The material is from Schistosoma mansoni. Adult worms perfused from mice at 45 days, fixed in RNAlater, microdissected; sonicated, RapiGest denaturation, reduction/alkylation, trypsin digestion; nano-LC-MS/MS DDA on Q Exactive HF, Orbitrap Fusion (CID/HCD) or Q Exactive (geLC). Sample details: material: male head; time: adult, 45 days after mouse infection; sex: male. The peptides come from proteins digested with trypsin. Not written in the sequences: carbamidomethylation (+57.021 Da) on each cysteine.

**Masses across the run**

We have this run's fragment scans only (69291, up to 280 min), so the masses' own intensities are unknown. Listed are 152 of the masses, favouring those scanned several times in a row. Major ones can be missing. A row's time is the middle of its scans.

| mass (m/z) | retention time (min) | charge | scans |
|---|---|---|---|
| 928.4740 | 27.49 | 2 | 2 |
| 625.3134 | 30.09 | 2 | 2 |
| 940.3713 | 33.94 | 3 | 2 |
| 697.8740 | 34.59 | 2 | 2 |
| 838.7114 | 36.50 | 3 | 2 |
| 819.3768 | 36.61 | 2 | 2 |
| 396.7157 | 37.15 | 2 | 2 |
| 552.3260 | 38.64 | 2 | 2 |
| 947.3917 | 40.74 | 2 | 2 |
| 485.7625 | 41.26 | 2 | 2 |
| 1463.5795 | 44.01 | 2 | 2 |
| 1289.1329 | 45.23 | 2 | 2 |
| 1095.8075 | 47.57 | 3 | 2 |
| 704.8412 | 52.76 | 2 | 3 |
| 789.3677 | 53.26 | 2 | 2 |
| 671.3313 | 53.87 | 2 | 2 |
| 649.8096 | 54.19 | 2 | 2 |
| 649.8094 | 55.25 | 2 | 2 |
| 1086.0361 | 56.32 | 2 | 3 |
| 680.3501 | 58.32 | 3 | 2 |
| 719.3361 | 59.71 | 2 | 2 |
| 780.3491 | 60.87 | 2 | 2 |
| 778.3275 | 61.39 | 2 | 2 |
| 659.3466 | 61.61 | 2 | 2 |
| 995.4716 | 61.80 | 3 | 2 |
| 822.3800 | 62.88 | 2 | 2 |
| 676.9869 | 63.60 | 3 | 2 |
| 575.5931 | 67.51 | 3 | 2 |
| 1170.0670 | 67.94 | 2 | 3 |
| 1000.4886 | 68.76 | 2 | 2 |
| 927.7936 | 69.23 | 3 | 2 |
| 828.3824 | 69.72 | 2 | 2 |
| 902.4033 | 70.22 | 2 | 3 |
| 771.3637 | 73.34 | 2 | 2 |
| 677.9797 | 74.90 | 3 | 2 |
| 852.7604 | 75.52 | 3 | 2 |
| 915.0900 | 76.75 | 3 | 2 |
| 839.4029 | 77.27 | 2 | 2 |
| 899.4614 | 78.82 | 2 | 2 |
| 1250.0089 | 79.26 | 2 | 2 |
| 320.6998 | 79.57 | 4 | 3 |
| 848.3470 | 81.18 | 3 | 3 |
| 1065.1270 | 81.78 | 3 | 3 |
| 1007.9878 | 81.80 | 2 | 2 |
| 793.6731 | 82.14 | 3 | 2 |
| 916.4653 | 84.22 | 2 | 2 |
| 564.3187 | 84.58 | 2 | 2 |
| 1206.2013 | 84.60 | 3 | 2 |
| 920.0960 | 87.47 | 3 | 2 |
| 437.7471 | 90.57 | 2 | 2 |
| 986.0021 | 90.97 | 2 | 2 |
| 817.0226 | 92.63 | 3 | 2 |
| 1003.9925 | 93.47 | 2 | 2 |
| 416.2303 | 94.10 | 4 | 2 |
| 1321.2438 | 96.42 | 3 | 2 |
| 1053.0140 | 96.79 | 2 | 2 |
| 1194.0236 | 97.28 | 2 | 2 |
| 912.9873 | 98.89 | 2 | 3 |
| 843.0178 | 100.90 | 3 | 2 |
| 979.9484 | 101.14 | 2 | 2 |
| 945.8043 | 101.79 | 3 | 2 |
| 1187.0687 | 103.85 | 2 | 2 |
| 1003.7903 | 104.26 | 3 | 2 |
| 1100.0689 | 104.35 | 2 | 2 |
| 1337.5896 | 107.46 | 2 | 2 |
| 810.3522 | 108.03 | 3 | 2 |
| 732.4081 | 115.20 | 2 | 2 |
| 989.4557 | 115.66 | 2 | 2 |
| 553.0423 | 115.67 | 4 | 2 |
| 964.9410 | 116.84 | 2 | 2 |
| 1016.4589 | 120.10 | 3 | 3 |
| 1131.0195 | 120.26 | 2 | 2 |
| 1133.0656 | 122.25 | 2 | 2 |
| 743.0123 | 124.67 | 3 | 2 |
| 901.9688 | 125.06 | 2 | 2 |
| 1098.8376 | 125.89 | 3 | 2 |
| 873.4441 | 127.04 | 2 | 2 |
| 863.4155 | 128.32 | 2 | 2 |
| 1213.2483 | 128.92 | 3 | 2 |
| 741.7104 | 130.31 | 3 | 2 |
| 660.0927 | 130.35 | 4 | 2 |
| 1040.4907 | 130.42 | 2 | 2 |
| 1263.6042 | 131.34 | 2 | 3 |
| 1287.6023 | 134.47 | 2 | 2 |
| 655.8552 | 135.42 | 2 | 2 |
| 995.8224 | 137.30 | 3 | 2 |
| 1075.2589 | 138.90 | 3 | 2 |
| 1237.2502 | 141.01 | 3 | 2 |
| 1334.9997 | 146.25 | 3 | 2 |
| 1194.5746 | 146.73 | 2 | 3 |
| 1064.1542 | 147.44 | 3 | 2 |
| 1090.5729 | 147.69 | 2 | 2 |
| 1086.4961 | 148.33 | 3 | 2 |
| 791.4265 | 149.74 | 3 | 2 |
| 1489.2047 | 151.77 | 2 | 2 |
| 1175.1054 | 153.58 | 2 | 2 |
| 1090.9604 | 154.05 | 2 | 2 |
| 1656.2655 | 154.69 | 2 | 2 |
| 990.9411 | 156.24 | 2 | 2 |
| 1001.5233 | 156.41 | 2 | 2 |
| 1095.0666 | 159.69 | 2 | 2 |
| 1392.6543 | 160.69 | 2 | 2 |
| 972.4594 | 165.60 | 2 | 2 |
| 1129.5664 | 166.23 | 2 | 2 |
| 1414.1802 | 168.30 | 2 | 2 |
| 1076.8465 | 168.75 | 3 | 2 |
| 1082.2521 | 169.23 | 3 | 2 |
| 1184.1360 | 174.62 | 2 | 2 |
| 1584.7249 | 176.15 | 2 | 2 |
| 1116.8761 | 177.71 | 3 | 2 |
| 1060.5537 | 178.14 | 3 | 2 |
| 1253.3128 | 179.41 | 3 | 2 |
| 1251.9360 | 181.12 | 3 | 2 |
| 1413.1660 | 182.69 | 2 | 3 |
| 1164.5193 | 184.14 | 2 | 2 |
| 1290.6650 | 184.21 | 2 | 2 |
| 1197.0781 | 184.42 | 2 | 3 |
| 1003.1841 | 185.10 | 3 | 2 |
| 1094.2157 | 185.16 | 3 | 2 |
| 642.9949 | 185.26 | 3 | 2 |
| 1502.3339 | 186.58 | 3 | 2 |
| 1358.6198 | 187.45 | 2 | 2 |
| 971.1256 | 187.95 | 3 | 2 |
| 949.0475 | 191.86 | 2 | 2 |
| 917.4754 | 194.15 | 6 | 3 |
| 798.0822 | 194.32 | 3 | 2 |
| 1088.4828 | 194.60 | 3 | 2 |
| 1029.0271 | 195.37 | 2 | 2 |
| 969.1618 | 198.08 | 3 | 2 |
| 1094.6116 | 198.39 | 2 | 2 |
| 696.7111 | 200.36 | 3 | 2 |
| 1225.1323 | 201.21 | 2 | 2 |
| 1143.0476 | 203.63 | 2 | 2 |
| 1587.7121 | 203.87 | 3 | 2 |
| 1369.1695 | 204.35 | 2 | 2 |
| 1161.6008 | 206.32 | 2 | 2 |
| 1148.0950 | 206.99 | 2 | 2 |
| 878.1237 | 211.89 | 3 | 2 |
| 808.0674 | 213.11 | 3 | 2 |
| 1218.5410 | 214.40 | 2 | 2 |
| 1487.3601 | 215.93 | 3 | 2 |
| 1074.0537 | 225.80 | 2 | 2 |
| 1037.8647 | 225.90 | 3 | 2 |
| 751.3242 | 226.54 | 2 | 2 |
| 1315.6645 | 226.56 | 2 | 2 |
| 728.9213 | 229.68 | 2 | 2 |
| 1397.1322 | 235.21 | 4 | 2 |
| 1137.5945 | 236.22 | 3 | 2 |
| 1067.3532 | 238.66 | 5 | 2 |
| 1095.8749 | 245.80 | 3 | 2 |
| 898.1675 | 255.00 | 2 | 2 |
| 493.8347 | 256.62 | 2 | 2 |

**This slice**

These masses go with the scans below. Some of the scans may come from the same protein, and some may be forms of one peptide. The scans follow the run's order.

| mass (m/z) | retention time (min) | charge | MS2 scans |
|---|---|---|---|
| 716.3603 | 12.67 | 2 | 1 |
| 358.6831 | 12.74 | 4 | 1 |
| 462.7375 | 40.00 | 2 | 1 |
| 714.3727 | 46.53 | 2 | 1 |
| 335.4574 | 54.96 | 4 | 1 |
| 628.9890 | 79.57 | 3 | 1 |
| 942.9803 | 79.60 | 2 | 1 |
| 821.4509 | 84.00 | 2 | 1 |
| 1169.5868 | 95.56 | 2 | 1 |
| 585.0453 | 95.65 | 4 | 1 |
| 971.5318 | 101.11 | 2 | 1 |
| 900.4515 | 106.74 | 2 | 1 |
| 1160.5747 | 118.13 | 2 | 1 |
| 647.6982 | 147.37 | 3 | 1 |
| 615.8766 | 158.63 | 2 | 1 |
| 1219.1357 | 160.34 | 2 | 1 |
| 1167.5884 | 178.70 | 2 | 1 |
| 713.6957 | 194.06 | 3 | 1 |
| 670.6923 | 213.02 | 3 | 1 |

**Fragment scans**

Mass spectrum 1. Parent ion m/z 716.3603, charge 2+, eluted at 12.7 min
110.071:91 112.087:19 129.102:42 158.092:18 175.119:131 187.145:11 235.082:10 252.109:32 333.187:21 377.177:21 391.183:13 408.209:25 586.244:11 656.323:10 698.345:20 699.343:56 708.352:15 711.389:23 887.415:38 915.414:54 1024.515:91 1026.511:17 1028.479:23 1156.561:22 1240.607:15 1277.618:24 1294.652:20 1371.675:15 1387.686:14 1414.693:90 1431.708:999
Match: HNRPSEGHLQTR
Match confidence: confident, 99%
Source protein: Clathrin heavy chain (A0A3Q0KQD5)
Matched peaks: imm. H = 110.071, imm. R-NH3 = 112.087, y1-NH3 = 158.092, y1 = 175.119, b2-NH3 = 235.082, b2 = 252.109, b3-NH3 = 391.183, b3 = 408.209, y6 = 711.389, a8 = 887.415, b8 = 915.414, y9 = 1024.515, b10 = 1156.561, y11 = 1294.652, precursor = 1431.708

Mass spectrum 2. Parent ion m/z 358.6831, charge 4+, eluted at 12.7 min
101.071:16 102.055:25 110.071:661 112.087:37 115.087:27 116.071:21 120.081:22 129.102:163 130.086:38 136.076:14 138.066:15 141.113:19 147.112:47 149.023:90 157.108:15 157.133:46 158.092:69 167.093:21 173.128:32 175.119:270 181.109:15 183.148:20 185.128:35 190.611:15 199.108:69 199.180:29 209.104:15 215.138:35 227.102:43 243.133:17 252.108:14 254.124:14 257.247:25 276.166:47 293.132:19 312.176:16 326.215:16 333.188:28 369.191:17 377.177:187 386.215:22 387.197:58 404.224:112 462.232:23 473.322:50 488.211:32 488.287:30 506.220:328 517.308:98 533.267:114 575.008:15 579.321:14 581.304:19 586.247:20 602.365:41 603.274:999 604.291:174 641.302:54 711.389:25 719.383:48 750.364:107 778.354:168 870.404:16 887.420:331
The same neutral mass as scan 1, at another charge and at about the same time. The peaks in common include that scan's b2, y1 and y6.
Match: HNRPSEGHLQTR
Match confidence: fairly confident, 90%
Source protein: Clathrin heavy chain (A0A3Q0KQD5)
Matched peaks: imm. Q = 101.071, imm. E = 102.055, imm. H = 110.071, imm. R-NH3 = 112.087, y1-H2O = 157.108, y1-NH3 = 158.092, y1 = 175.119, b2 = 252.108, y2 = 276.166, y3-H2O = 386.215, y3-NH3 = 387.197, y3 = 404.224, y4 = 517.308, y6 = 711.389, a7 = 750.364, b7 = 778.354

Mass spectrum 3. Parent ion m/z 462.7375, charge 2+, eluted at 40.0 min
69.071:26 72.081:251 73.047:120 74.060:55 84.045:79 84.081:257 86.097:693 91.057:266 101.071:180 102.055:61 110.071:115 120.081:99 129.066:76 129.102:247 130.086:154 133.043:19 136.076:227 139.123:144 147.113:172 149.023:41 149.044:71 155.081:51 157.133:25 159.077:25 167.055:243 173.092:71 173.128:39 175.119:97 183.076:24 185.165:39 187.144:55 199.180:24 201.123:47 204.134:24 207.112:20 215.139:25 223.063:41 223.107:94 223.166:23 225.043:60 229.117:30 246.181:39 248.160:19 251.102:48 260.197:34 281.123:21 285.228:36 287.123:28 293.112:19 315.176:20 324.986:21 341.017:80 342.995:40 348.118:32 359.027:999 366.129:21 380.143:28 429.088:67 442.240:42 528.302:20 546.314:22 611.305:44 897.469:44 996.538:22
Match: EAIDSYVK
Match confidence: fairly confident, 90%
Source protein: Clathrin heavy chain (A0A3Q0KQD5)
Matched peaks: imm. V = 72.081, imm. E-H2O = 84.045, imm. K-NH3 = 84.081, imm. L/I = 86.097, a1 = 102.055, y1-H2O = 129.102, y1-NH3 = 130.086, imm. Y = 136.076, y1 = 147.113, a2 = 173.092, b2-H2O = 183.076, y2 = 246.181, internal-DSY-H2O = 348.118, internal-DSY = 366.129, y5 = 611.305

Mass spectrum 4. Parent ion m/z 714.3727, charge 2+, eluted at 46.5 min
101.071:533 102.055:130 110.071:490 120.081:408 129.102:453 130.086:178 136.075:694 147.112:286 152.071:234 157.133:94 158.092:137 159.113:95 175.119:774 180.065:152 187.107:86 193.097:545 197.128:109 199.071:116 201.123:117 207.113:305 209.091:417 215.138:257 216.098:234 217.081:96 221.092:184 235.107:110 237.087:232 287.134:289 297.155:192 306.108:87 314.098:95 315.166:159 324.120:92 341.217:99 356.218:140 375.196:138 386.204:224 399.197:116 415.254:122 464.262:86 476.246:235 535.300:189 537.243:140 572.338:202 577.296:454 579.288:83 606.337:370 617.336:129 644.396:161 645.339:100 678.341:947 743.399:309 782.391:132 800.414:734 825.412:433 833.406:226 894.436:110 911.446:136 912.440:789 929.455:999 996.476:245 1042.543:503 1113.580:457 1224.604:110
Match: VSQAIEGHAAAFAR
Match confidence: confident, 99%
Source protein: Clathrin heavy chain (A0A3Q0KQD5)
Matched peaks: imm. Q = 101.071, imm. E = 102.055, imm. H = 110.071, imm. F = 120.081, y1-NH3 = 158.092, a2 = 159.113, y1 = 175.119, b2 = 187.107, internal-SQ = 216.098, internal-SQA = 287.134, b3-H2O = 297.155, b3 = 315.166, b4 = 386.204, y4 = 464.262, y5 = 535.300, y6 = 606.337, y7 = 743.399, y8 = 800.414, y9-H2O = 911.446, y9-NH3 = 912.440, y9 = 929.455, y10 = 1042.543, y11 = 1113.580, y12-NH3 = 1224.604

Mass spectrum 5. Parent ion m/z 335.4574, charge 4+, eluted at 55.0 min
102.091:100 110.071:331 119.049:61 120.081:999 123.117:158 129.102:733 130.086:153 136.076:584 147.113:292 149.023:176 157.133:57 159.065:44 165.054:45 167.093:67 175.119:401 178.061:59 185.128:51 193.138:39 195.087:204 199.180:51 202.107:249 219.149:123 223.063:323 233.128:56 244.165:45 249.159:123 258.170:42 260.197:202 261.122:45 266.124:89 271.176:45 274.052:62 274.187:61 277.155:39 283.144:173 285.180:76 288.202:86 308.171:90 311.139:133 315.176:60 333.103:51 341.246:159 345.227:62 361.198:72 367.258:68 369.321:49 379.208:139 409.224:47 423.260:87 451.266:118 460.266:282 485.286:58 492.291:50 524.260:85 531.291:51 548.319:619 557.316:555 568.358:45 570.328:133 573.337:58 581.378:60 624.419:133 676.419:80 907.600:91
Match: AGHIALVKPYLR at M+1
Match confidence: confident, 99%
Source protein: Clathrin heavy chain (A0A3Q0KQD5)
Matched peaks: imm. H = 110.071, imm. Y = 136.076, y1 = 175.119, b3 = 266.124, y2-NH3 = 271.176, y2 = 288.202, internal-GHI = 308.171, b4-H2O = 361.198, b4 = 379.208, y3 = 451.266, y4-NH3 = 531.291, y4 = 548.319, y5 = 676.419

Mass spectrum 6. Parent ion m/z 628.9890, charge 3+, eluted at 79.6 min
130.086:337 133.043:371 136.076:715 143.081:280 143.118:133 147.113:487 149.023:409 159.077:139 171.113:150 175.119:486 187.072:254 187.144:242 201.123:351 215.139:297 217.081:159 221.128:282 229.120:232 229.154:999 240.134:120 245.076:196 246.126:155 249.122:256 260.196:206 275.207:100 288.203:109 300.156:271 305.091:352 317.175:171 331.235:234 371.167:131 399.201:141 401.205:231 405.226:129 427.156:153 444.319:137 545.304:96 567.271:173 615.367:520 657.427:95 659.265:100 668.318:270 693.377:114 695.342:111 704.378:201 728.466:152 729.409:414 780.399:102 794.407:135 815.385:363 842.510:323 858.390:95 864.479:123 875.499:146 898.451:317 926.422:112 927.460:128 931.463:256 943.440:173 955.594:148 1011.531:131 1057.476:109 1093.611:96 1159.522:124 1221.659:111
Match: AAEEEKAEQAVNPLVMR
Match confidence: fairly confident, 90%
Source protein: Clathrin heavy chain (A0A3Q0KQD5)
Matched peaks: b2 = 143.081, y1 = 175.119, y3 = 405.226, y5 = 615.367, y6 = 729.409, b8 = 858.390, y16-H2O++ = 898.451, b10 = 1057.476

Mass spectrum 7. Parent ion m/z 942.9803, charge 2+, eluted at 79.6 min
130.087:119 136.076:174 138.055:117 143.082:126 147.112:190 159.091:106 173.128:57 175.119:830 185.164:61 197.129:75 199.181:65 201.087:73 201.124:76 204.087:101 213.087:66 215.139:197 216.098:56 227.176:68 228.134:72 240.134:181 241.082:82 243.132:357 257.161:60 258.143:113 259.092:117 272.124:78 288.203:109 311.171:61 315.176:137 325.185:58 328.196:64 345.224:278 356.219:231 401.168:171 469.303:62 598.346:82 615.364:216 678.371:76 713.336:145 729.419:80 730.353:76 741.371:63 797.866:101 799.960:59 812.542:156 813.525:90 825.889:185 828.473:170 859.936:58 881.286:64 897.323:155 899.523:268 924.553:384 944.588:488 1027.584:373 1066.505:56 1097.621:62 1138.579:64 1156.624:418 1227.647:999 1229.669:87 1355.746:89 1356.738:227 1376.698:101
The same neutral mass as scan 6, at another charge and at about the same time. Recurring here: scan 6's b2, y1, y5 and y6.
Match: AAEEEKAEQAVNPLVMR
Match confidence: confident, 99%
Source protein: Clathrin heavy chain (A0A3Q0KQD5)
Matched peaks: b2 = 143.082, y1 = 175.119, b3 = 272.124, internal-VNP = 311.171, internal-NPL = 325.185, b4 = 401.168, y5-NH3 = 598.346, y5 = 615.364, y12++ = 678.371, y6 = 729.419, y7 = 828.473, y8 = 899.523, y9 = 1027.584, y10 = 1156.624, y11 = 1227.647, y12 = 1355.746

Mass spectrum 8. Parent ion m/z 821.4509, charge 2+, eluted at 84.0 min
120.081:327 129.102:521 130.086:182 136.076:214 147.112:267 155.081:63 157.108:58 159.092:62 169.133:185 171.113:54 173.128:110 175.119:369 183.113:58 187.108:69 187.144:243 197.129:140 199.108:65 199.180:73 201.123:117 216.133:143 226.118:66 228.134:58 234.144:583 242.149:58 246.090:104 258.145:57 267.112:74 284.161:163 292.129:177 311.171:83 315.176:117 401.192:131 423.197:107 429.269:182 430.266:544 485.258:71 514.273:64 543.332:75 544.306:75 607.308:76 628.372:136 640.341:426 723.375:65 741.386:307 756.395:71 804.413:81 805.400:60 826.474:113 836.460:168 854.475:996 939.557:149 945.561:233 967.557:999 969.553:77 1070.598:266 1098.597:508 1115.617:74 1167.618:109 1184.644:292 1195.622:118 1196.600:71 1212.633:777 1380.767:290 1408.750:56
Match: RPISADTIIMNPVSK
Match confidence: confident, 99%
Source protein: Clathrin heavy chain (A0A3Q0KQD5)
Matched peaks: y1-H2O = 129.102, y1-NH3 = 130.086, y1 = 147.112, internal-PV-CO = 169.133, internal-IS-CO = 173.128, internal-IS-H2O = 183.113, internal-VS = 187.108, internal-PV = 197.129, internal-IS = 201.123, y2-H2O = 216.133, y2 = 234.144, internal-MN = 246.090, internal-PVS = 284.161, internal-NPV = 311.171, y4 = 430.266, y5 = 544.306, b6 = 640.341, b7-H2O = 723.375, b7 = 741.386, a8 = 826.474, b8-H2O = 836.460, b8 = 854.475, a9 = 939.557, b9 = 967.557, a10 = 1070.598, b10 = 1098.597, a11 = 1184.644, b11-NH3 = 1195.622, b11 = 1212.633, a13 = 1380.767, b13 = 1408.750

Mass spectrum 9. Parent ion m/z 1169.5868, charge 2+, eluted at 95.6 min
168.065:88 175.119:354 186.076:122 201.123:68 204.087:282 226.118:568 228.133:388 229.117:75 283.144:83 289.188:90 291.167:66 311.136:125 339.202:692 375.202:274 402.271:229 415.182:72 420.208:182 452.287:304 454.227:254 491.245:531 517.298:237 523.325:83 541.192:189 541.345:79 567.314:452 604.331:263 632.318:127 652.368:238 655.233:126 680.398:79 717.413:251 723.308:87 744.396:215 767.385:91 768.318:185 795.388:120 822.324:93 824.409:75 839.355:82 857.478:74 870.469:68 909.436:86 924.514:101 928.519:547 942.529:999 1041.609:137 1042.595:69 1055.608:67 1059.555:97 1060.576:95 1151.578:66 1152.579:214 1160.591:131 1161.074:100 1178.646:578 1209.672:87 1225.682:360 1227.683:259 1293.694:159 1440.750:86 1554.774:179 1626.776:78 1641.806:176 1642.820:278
Match: QSIETHSNFDHIALAQQLER at M+1
Match confidence: confident, 99%
Source protein: Clathrin heavy chain (A0A3Q0KQD5)
Matched peaks: y1 = 175.119, y6 = 744.396, y7 = 857.478, y8 = 928.519, y9 = 1041.609, precursor-NH3++ = 1160.591, y10 = 1178.646, y11 = 1293.694, y12 = 1440.750, y13 = 1554.774, y14 = 1641.806, y14 isotope = 1642.820

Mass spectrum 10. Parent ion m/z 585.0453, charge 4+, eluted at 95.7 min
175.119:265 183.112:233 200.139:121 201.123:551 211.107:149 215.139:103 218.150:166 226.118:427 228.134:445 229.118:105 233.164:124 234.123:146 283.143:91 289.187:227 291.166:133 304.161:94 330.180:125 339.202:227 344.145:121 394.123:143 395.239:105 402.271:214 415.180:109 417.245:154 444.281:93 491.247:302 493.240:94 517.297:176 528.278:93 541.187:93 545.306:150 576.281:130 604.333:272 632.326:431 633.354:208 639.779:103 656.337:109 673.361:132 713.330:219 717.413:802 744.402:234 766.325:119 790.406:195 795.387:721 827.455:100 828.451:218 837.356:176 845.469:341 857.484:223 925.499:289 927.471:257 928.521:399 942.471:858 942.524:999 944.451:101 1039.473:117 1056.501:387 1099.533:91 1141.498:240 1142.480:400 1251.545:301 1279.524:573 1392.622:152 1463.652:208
Match: QSIETHSNFDHIALAQQLER
Match confidence: fairly confident, 90%
Source protein: Clathrin heavy chain (A0A3Q0KQD5)
Matched peaks: y1 = 175.119, y2 = 304.161, y3 = 417.245, y4-NH3 = 528.278, y4 = 545.306, b11-H2O++ = 639.779, y5-NH3 = 656.337, y5 = 673.361, y6 = 744.402, y7 = 857.484, y8 = 928.521, b10-H2O = 1141.498, b10-NH3 = 1142.480, b11-NH3 = 1279.524, b12-NH3 = 1392.622, b13-NH3 = 1463.652

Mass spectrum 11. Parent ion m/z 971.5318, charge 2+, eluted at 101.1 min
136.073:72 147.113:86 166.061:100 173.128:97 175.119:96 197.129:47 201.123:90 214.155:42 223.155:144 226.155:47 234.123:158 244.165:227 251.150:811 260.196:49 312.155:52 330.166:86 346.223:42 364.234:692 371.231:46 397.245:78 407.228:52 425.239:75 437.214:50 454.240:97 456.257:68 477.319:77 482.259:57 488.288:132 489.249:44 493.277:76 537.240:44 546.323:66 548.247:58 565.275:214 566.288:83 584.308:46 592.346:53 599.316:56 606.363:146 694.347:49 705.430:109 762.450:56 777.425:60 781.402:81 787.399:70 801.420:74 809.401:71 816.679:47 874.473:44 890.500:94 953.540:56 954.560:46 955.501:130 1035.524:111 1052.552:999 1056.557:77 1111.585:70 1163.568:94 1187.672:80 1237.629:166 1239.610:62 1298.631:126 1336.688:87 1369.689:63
Match: LHIIEVGQPPAGNQPFPK
Match confidence: confident, 99%
Source protein: Clathrin heavy chain (A0A3Q0KQD5)
Matched peaks: y1 = 147.113, a2 = 223.155, y2-H2O = 226.155, y2 = 244.165, b2 = 251.150, b3-H2O = 346.223, b3 = 364.234, internal-PPAGN = 437.214, b4 = 477.319, y4 = 488.288, internal-HIIE = 493.277, internal-PPAGNQ = 565.275, y5-NH3 = 599.316, b5 = 606.363, b6 = 705.430, b7 = 762.450, y15-NH3++ = 781.402, b8 = 890.500, y9 = 955.501, y10-NH3 = 1035.524, y10 = 1052.552, y12 = 1237.629, y13 = 1336.688

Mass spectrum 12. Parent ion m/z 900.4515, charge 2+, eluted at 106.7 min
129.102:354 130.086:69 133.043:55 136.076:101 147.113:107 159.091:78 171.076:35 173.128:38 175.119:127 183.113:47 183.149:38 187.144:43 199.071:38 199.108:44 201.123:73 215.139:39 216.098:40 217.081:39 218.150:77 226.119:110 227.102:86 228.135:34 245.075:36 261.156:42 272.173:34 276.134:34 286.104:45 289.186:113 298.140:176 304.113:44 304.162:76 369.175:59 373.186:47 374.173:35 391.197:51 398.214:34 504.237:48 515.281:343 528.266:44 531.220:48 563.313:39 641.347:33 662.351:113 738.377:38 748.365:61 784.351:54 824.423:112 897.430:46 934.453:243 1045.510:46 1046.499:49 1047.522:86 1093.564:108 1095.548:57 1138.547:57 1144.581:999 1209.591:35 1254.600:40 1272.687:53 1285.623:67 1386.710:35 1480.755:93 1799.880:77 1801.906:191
Match: KFDSLFQSGQFPEAAK
Match confidence: confident, 99%
Source protein: Clathrin heavy chain (A0A3Q0KQD5)
Matched peaks: y1-H2O = 129.102, y1-NH3 = 130.086, y1 = 147.113, y2-NH3 = 201.123, y2 = 218.150, y3 = 289.186, internal-PEA = 298.140, internal-PEAA = 369.175, b3-H2O = 373.186, b3-NH3 = 374.173, b3 = 391.197, y5 = 515.281, y6 = 662.351, b6 = 738.377, y9 = 934.453, y10-NH3 = 1045.510, b10 = 1138.547, y11 = 1209.591, b11 = 1285.623

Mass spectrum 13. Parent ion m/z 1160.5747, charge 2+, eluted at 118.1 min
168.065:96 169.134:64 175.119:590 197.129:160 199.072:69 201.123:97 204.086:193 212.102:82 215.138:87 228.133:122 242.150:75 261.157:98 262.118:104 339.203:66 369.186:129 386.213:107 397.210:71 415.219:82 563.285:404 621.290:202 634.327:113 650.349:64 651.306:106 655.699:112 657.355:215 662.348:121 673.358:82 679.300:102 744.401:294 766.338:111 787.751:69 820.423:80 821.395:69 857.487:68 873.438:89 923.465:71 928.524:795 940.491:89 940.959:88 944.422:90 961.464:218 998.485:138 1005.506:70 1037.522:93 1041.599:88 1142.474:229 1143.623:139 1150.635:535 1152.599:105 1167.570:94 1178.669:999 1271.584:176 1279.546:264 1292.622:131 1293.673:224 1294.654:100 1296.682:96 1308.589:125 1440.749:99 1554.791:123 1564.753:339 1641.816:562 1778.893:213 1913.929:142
Compared with scan 10, this peptide measures about 17.02 Da lighter. The peaks in common include scan 10's y1, y5, y6, y7 and y8.
Match: [-17.0265]-QSIETHSNFDHIALAQQLER
Match confidence: confident, 99%
Source protein: Clathrin heavy chain (A0A3Q0KQD5)
Matched peaks: y1 = 175.119, b2 = 199.072, internal-SI = 201.123, internal-QL = 242.150, internal-NF = 262.118, a6 = 651.306, y5 = 673.358, b6 = 679.300, y6 = 744.401, b7 = 766.338, y7 = 857.487, y8 = 928.524, y16++ = 940.491, y9 = 1041.599, b10 = 1142.474, y10 = 1178.669, b11 = 1279.546, y11 = 1293.673, y12 = 1440.749, y13 = 1554.791, y14 = 1641.816, y15 = 1778.893

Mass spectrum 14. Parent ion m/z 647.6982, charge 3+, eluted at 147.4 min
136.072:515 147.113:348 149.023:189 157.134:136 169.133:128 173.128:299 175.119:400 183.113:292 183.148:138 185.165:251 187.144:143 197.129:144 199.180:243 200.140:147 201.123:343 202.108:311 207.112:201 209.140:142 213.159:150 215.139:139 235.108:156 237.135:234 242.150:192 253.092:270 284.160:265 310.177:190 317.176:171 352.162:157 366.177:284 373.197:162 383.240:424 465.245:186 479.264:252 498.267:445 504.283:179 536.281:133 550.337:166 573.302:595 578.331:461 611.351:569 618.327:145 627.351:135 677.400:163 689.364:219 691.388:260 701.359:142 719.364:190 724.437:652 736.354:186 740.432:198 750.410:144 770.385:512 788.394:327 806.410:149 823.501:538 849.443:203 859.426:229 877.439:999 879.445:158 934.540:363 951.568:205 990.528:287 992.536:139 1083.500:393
Match: KFEVNTSAIQVLIDHVK
Match confidence: confident, 99%
Source protein: Clathrin heavy chain (A0A3Q0KQD5)
Matched peaks: y1 = 147.113, internal-DHV = 352.162, internal-IDH = 366.177, y3 = 383.240, internal-IDHV = 465.245, internal-LIDH = 479.264, y4 = 498.267, b4 = 504.283, y5 = 611.351, b5 = 618.327, b6-H2O = 701.359, b6 = 719.364, y6 = 724.437, b7-H2O = 788.394, b7 = 806.410, y7 = 823.501, a8 = 849.443, b8-H2O = 859.426, b8 = 877.439, y8-NH3 = 934.540, y8 = 951.568, b9 = 990.528

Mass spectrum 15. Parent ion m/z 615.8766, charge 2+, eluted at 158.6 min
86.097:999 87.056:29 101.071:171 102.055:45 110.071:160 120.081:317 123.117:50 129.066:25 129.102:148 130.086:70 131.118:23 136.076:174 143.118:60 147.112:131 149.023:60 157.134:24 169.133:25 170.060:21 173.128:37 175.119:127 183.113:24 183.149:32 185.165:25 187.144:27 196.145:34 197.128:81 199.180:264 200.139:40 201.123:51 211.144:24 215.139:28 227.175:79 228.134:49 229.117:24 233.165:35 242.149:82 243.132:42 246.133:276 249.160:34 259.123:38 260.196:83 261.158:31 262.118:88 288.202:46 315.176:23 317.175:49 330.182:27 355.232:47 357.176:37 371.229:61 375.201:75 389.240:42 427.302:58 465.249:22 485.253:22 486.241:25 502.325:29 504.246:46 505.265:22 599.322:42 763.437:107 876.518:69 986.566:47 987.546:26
Match: LLQIFNIELK
Match confidence: confident, 99%
Source protein: Clathrin heavy chain (A0A3Q0KQD5)
Matched peaks: imm. L/I = 86.097, imm. N = 87.056, imm. Q = 101.071, imm. E = 102.055, imm. F = 120.081, y1-H2O = 129.102, y1-NH3 = 130.086, y1 = 147.112, a2 = 199.180, internal-NI-CO = 200.139, internal-IE-CO = 215.139, b2 = 227.175, internal-NI = 228.134, internal-IF-CO = 233.165, internal-LQ = 242.149, internal-IE = 243.132, y2 = 260.196, internal-IF = 261.158, internal-FN = 262.118, b3 = 355.232, internal-NIE = 357.176, y3-H2O = 371.229, internal-IFN = 375.201, y3 = 389.240, y4 = 502.325, internal-FNIE = 504.246, y6 = 763.437, y7 = 876.518, y8-H2O = 986.566, y8-NH3 = 987.546

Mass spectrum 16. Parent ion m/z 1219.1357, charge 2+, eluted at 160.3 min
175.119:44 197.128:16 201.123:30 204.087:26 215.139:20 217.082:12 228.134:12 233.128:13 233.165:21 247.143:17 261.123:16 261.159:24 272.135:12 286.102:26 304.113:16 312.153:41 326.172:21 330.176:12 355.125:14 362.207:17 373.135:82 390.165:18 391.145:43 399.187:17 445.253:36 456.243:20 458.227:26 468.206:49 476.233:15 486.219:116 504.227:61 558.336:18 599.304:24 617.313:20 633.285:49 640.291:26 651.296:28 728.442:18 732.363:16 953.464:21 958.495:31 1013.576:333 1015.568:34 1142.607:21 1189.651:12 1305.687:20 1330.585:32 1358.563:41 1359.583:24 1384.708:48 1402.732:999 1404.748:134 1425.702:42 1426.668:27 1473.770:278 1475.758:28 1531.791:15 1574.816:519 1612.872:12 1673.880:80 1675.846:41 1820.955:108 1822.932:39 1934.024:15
Match: ISSDTIFVTAPYEPTSGIIGVNR
Match confidence: confident, 99%
Source protein: Clathrin heavy chain (A0A3Q0KQD5)
Matched peaks: y1 = 175.119, internal-TI-H2O = 197.128, b2 = 201.123, internal-TI = 215.139, internal-DT = 217.082, internal-PY-CO = 233.128, internal-IF-CO = 233.165, internal-FV = 247.143, internal-PY = 261.123, internal-IF = 261.159, y2-NH3 = 272.135, internal-SDT-H2O = 286.102, internal-SDT = 304.113, internal-TIF = 362.207, internal-PYE = 390.165, internal-SSDT = 391.145, y4 = 445.253, internal-PTSGI = 456.243, a5 = 476.233, b5-H2O = 486.219, b5 = 504.227, y5 = 558.336, b6-H2O = 599.304, b6 = 617.313, y7 = 728.442, y10 = 1013.576, y11 = 1142.607, y12 = 1305.687, y13-H2O = 1384.708, y13 = 1402.732, y14 = 1473.770, y15 = 1574.816, y16 = 1673.880, y17 = 1820.955, y18 = 1934.024

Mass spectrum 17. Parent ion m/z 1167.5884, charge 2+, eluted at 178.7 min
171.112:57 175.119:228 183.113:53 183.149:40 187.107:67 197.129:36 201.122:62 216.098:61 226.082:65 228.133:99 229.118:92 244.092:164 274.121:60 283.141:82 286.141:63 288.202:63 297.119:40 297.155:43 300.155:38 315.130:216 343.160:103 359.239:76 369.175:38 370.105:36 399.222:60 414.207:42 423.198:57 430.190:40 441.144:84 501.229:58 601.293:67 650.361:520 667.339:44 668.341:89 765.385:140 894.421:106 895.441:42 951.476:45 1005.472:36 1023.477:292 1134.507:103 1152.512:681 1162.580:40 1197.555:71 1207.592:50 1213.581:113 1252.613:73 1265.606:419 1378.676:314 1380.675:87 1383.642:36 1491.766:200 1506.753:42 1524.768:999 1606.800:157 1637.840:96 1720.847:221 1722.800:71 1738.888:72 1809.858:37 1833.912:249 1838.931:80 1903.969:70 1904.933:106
Match: SVNEALNDLLIEEEDYQALR
Match confidence: fairly confident, 90%
Source protein: Clathrin heavy chain (A0A3Q0KQD5)
Matched peaks: y1 = 175.119, b2 = 187.107, internal-DL-CO = 201.122, internal-NE-CO = 216.098, internal-NE-H2O = 226.082, internal-LN = 228.133, internal-DL = 229.118, internal-NE = 244.092, b3-H2O = 283.141, y2 = 288.202, internal-NEA-H2O = 297.119, internal-NEA = 315.130, internal-VNE = 343.160, y3 = 359.239, b4 = 430.190, b5 = 501.229, y5 = 650.361, y6 = 765.385, y7 = 894.421, y8-H2O = 1005.472, y8 = 1023.477, y9-H2O = 1134.507, y9 = 1152.512, y10 = 1265.606, y11 = 1378.676, y12 = 1491.766, y13 = 1606.800, y14 = 1720.847, y15 = 1833.912, y16 = 1904.933

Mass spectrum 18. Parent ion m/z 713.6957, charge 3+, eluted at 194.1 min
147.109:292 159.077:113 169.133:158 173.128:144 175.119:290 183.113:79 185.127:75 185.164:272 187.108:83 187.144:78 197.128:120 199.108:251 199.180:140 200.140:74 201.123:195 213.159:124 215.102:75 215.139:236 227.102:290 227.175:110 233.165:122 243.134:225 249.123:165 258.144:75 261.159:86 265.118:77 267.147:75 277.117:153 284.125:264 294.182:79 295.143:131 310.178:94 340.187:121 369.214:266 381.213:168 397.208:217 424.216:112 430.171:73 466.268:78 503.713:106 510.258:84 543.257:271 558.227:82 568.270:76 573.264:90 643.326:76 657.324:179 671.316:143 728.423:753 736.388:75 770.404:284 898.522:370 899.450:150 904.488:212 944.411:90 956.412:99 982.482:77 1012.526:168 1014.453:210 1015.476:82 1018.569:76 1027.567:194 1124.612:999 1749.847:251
Match: YHEQLGTNALIEIFESFK
Match confidence: fairly confident, 90%
Source protein: Clathrin heavy chain (A0A3Q0KQD5)
Matched peaks: y2 = 294.182, y3 = 381.213, b3 = 430.171, y4 = 510.258, b4 = 558.227, y5 = 657.324, b5 = 671.316, y6 = 770.404, y7 = 899.450, y8 = 1012.526, b9 = 1014.453

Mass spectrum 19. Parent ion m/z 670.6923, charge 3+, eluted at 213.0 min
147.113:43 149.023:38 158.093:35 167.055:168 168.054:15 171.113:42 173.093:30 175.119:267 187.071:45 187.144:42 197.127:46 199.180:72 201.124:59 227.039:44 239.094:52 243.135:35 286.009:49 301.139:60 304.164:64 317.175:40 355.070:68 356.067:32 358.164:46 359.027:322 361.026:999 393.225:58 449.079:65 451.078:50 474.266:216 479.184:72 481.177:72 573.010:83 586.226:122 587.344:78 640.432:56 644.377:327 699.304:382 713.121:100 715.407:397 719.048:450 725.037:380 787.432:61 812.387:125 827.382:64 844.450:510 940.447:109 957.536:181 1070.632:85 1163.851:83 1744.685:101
Match: GHFDELIQLLEAGLGLER
Match confidence: confident, 99%
Source protein: Clathrin heavy chain (A0A3Q0KQD5)
Matched peaks: y1-NH3 = 158.093, internal-GL = 171.113, y1 = 175.119, internal-EL = 243.135, y2 = 304.164, y4 = 474.266, b5 = 586.226, y5 = 587.344, y6 = 644.377, b6 = 699.304, y7 = 715.407, b7 = 812.387, y8 = 844.450, b8 = 940.447, y9 = 957.536, y10 = 1070.632

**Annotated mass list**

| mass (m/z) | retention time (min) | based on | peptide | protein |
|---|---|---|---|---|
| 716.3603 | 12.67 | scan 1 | HNRPSEGHLQTR | Clathrin heavy chain (A0A3Q0KQD5) |
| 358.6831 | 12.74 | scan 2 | HNRPSEGHLQTR | Clathrin heavy chain (A0A3Q0KQD5) |
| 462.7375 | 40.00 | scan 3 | EAIDSYVK | Clathrin heavy chain (A0A3Q0KQD5) |
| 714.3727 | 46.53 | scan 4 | VSQAIEGHAAAFAR | Clathrin heavy chain (A0A3Q0KQD5) |
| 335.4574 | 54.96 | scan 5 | AGHIALVKPYLR at M+1 | Clathrin heavy chain (A0A3Q0KQD5) |
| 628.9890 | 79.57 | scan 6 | AAEEEKAEQAVNPLVMR | Clathrin heavy chain (A0A3Q0KQD5) |
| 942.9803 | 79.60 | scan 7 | AAEEEKAEQAVNPLVMR | Clathrin heavy chain (A0A3Q0KQD5) |
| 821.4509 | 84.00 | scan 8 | RPISADTIIMNPVSK | Clathrin heavy chain (A0A3Q0KQD5) |
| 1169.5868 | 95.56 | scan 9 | QSIETHSNFDHIALAQQLER at M+1 | Clathrin heavy chain (A0A3Q0KQD5) |
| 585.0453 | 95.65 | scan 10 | QSIETHSNFDHIALAQQLER | Clathrin heavy chain (A0A3Q0KQD5) |
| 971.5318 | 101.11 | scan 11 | LHIIEVGQPPAGNQPFPK | Clathrin heavy chain (A0A3Q0KQD5) |
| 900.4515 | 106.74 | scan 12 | KFDSLFQSGQFPEAAK | Clathrin heavy chain (A0A3Q0KQD5) |
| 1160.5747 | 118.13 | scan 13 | [-17.0265]-QSIETHSNFDHIALAQQLER | Clathrin heavy chain (A0A3Q0KQD5) |
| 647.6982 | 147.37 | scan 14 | KFEVNTSAIQVLIDHVK | Clathrin heavy chain (A0A3Q0KQD5) |
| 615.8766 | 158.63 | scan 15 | LLQIFNIELK | Clathrin heavy chain (A0A3Q0KQD5) |
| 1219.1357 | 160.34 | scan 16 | ISSDTIFVTAPYEPTSGIIGVNR | Clathrin heavy chain (A0A3Q0KQD5) |
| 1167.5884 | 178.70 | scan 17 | SVNEALNDLLIEEEDYQALR | Clathrin heavy chain (A0A3Q0KQD5) |
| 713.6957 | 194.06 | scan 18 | YHEQLGTNALIEIFESFK | Clathrin heavy chain (A0A3Q0KQD5) |
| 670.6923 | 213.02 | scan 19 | GHFDELIQLLEAGLGLER | Clathrin heavy chain (A0A3Q0KQD5) |

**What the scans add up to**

- Scans 1, 2, 3, 4, 5, 6, 7, 8, 9, 10, 11, 12, 13, 14, 15, 16, 17, 18 and 19: 15 peptides of Clathrin heavy chain (A0A3Q0KQD5). These scans cover residues 65-79, 88-97, 191-204, 229-246, 299-321, 368-383, 573-584, 690-707, 1075-1091, 1124-1131, 1295-1312, 1443-1454, 1465-1504 and 1624-1640 of its 1685 residues.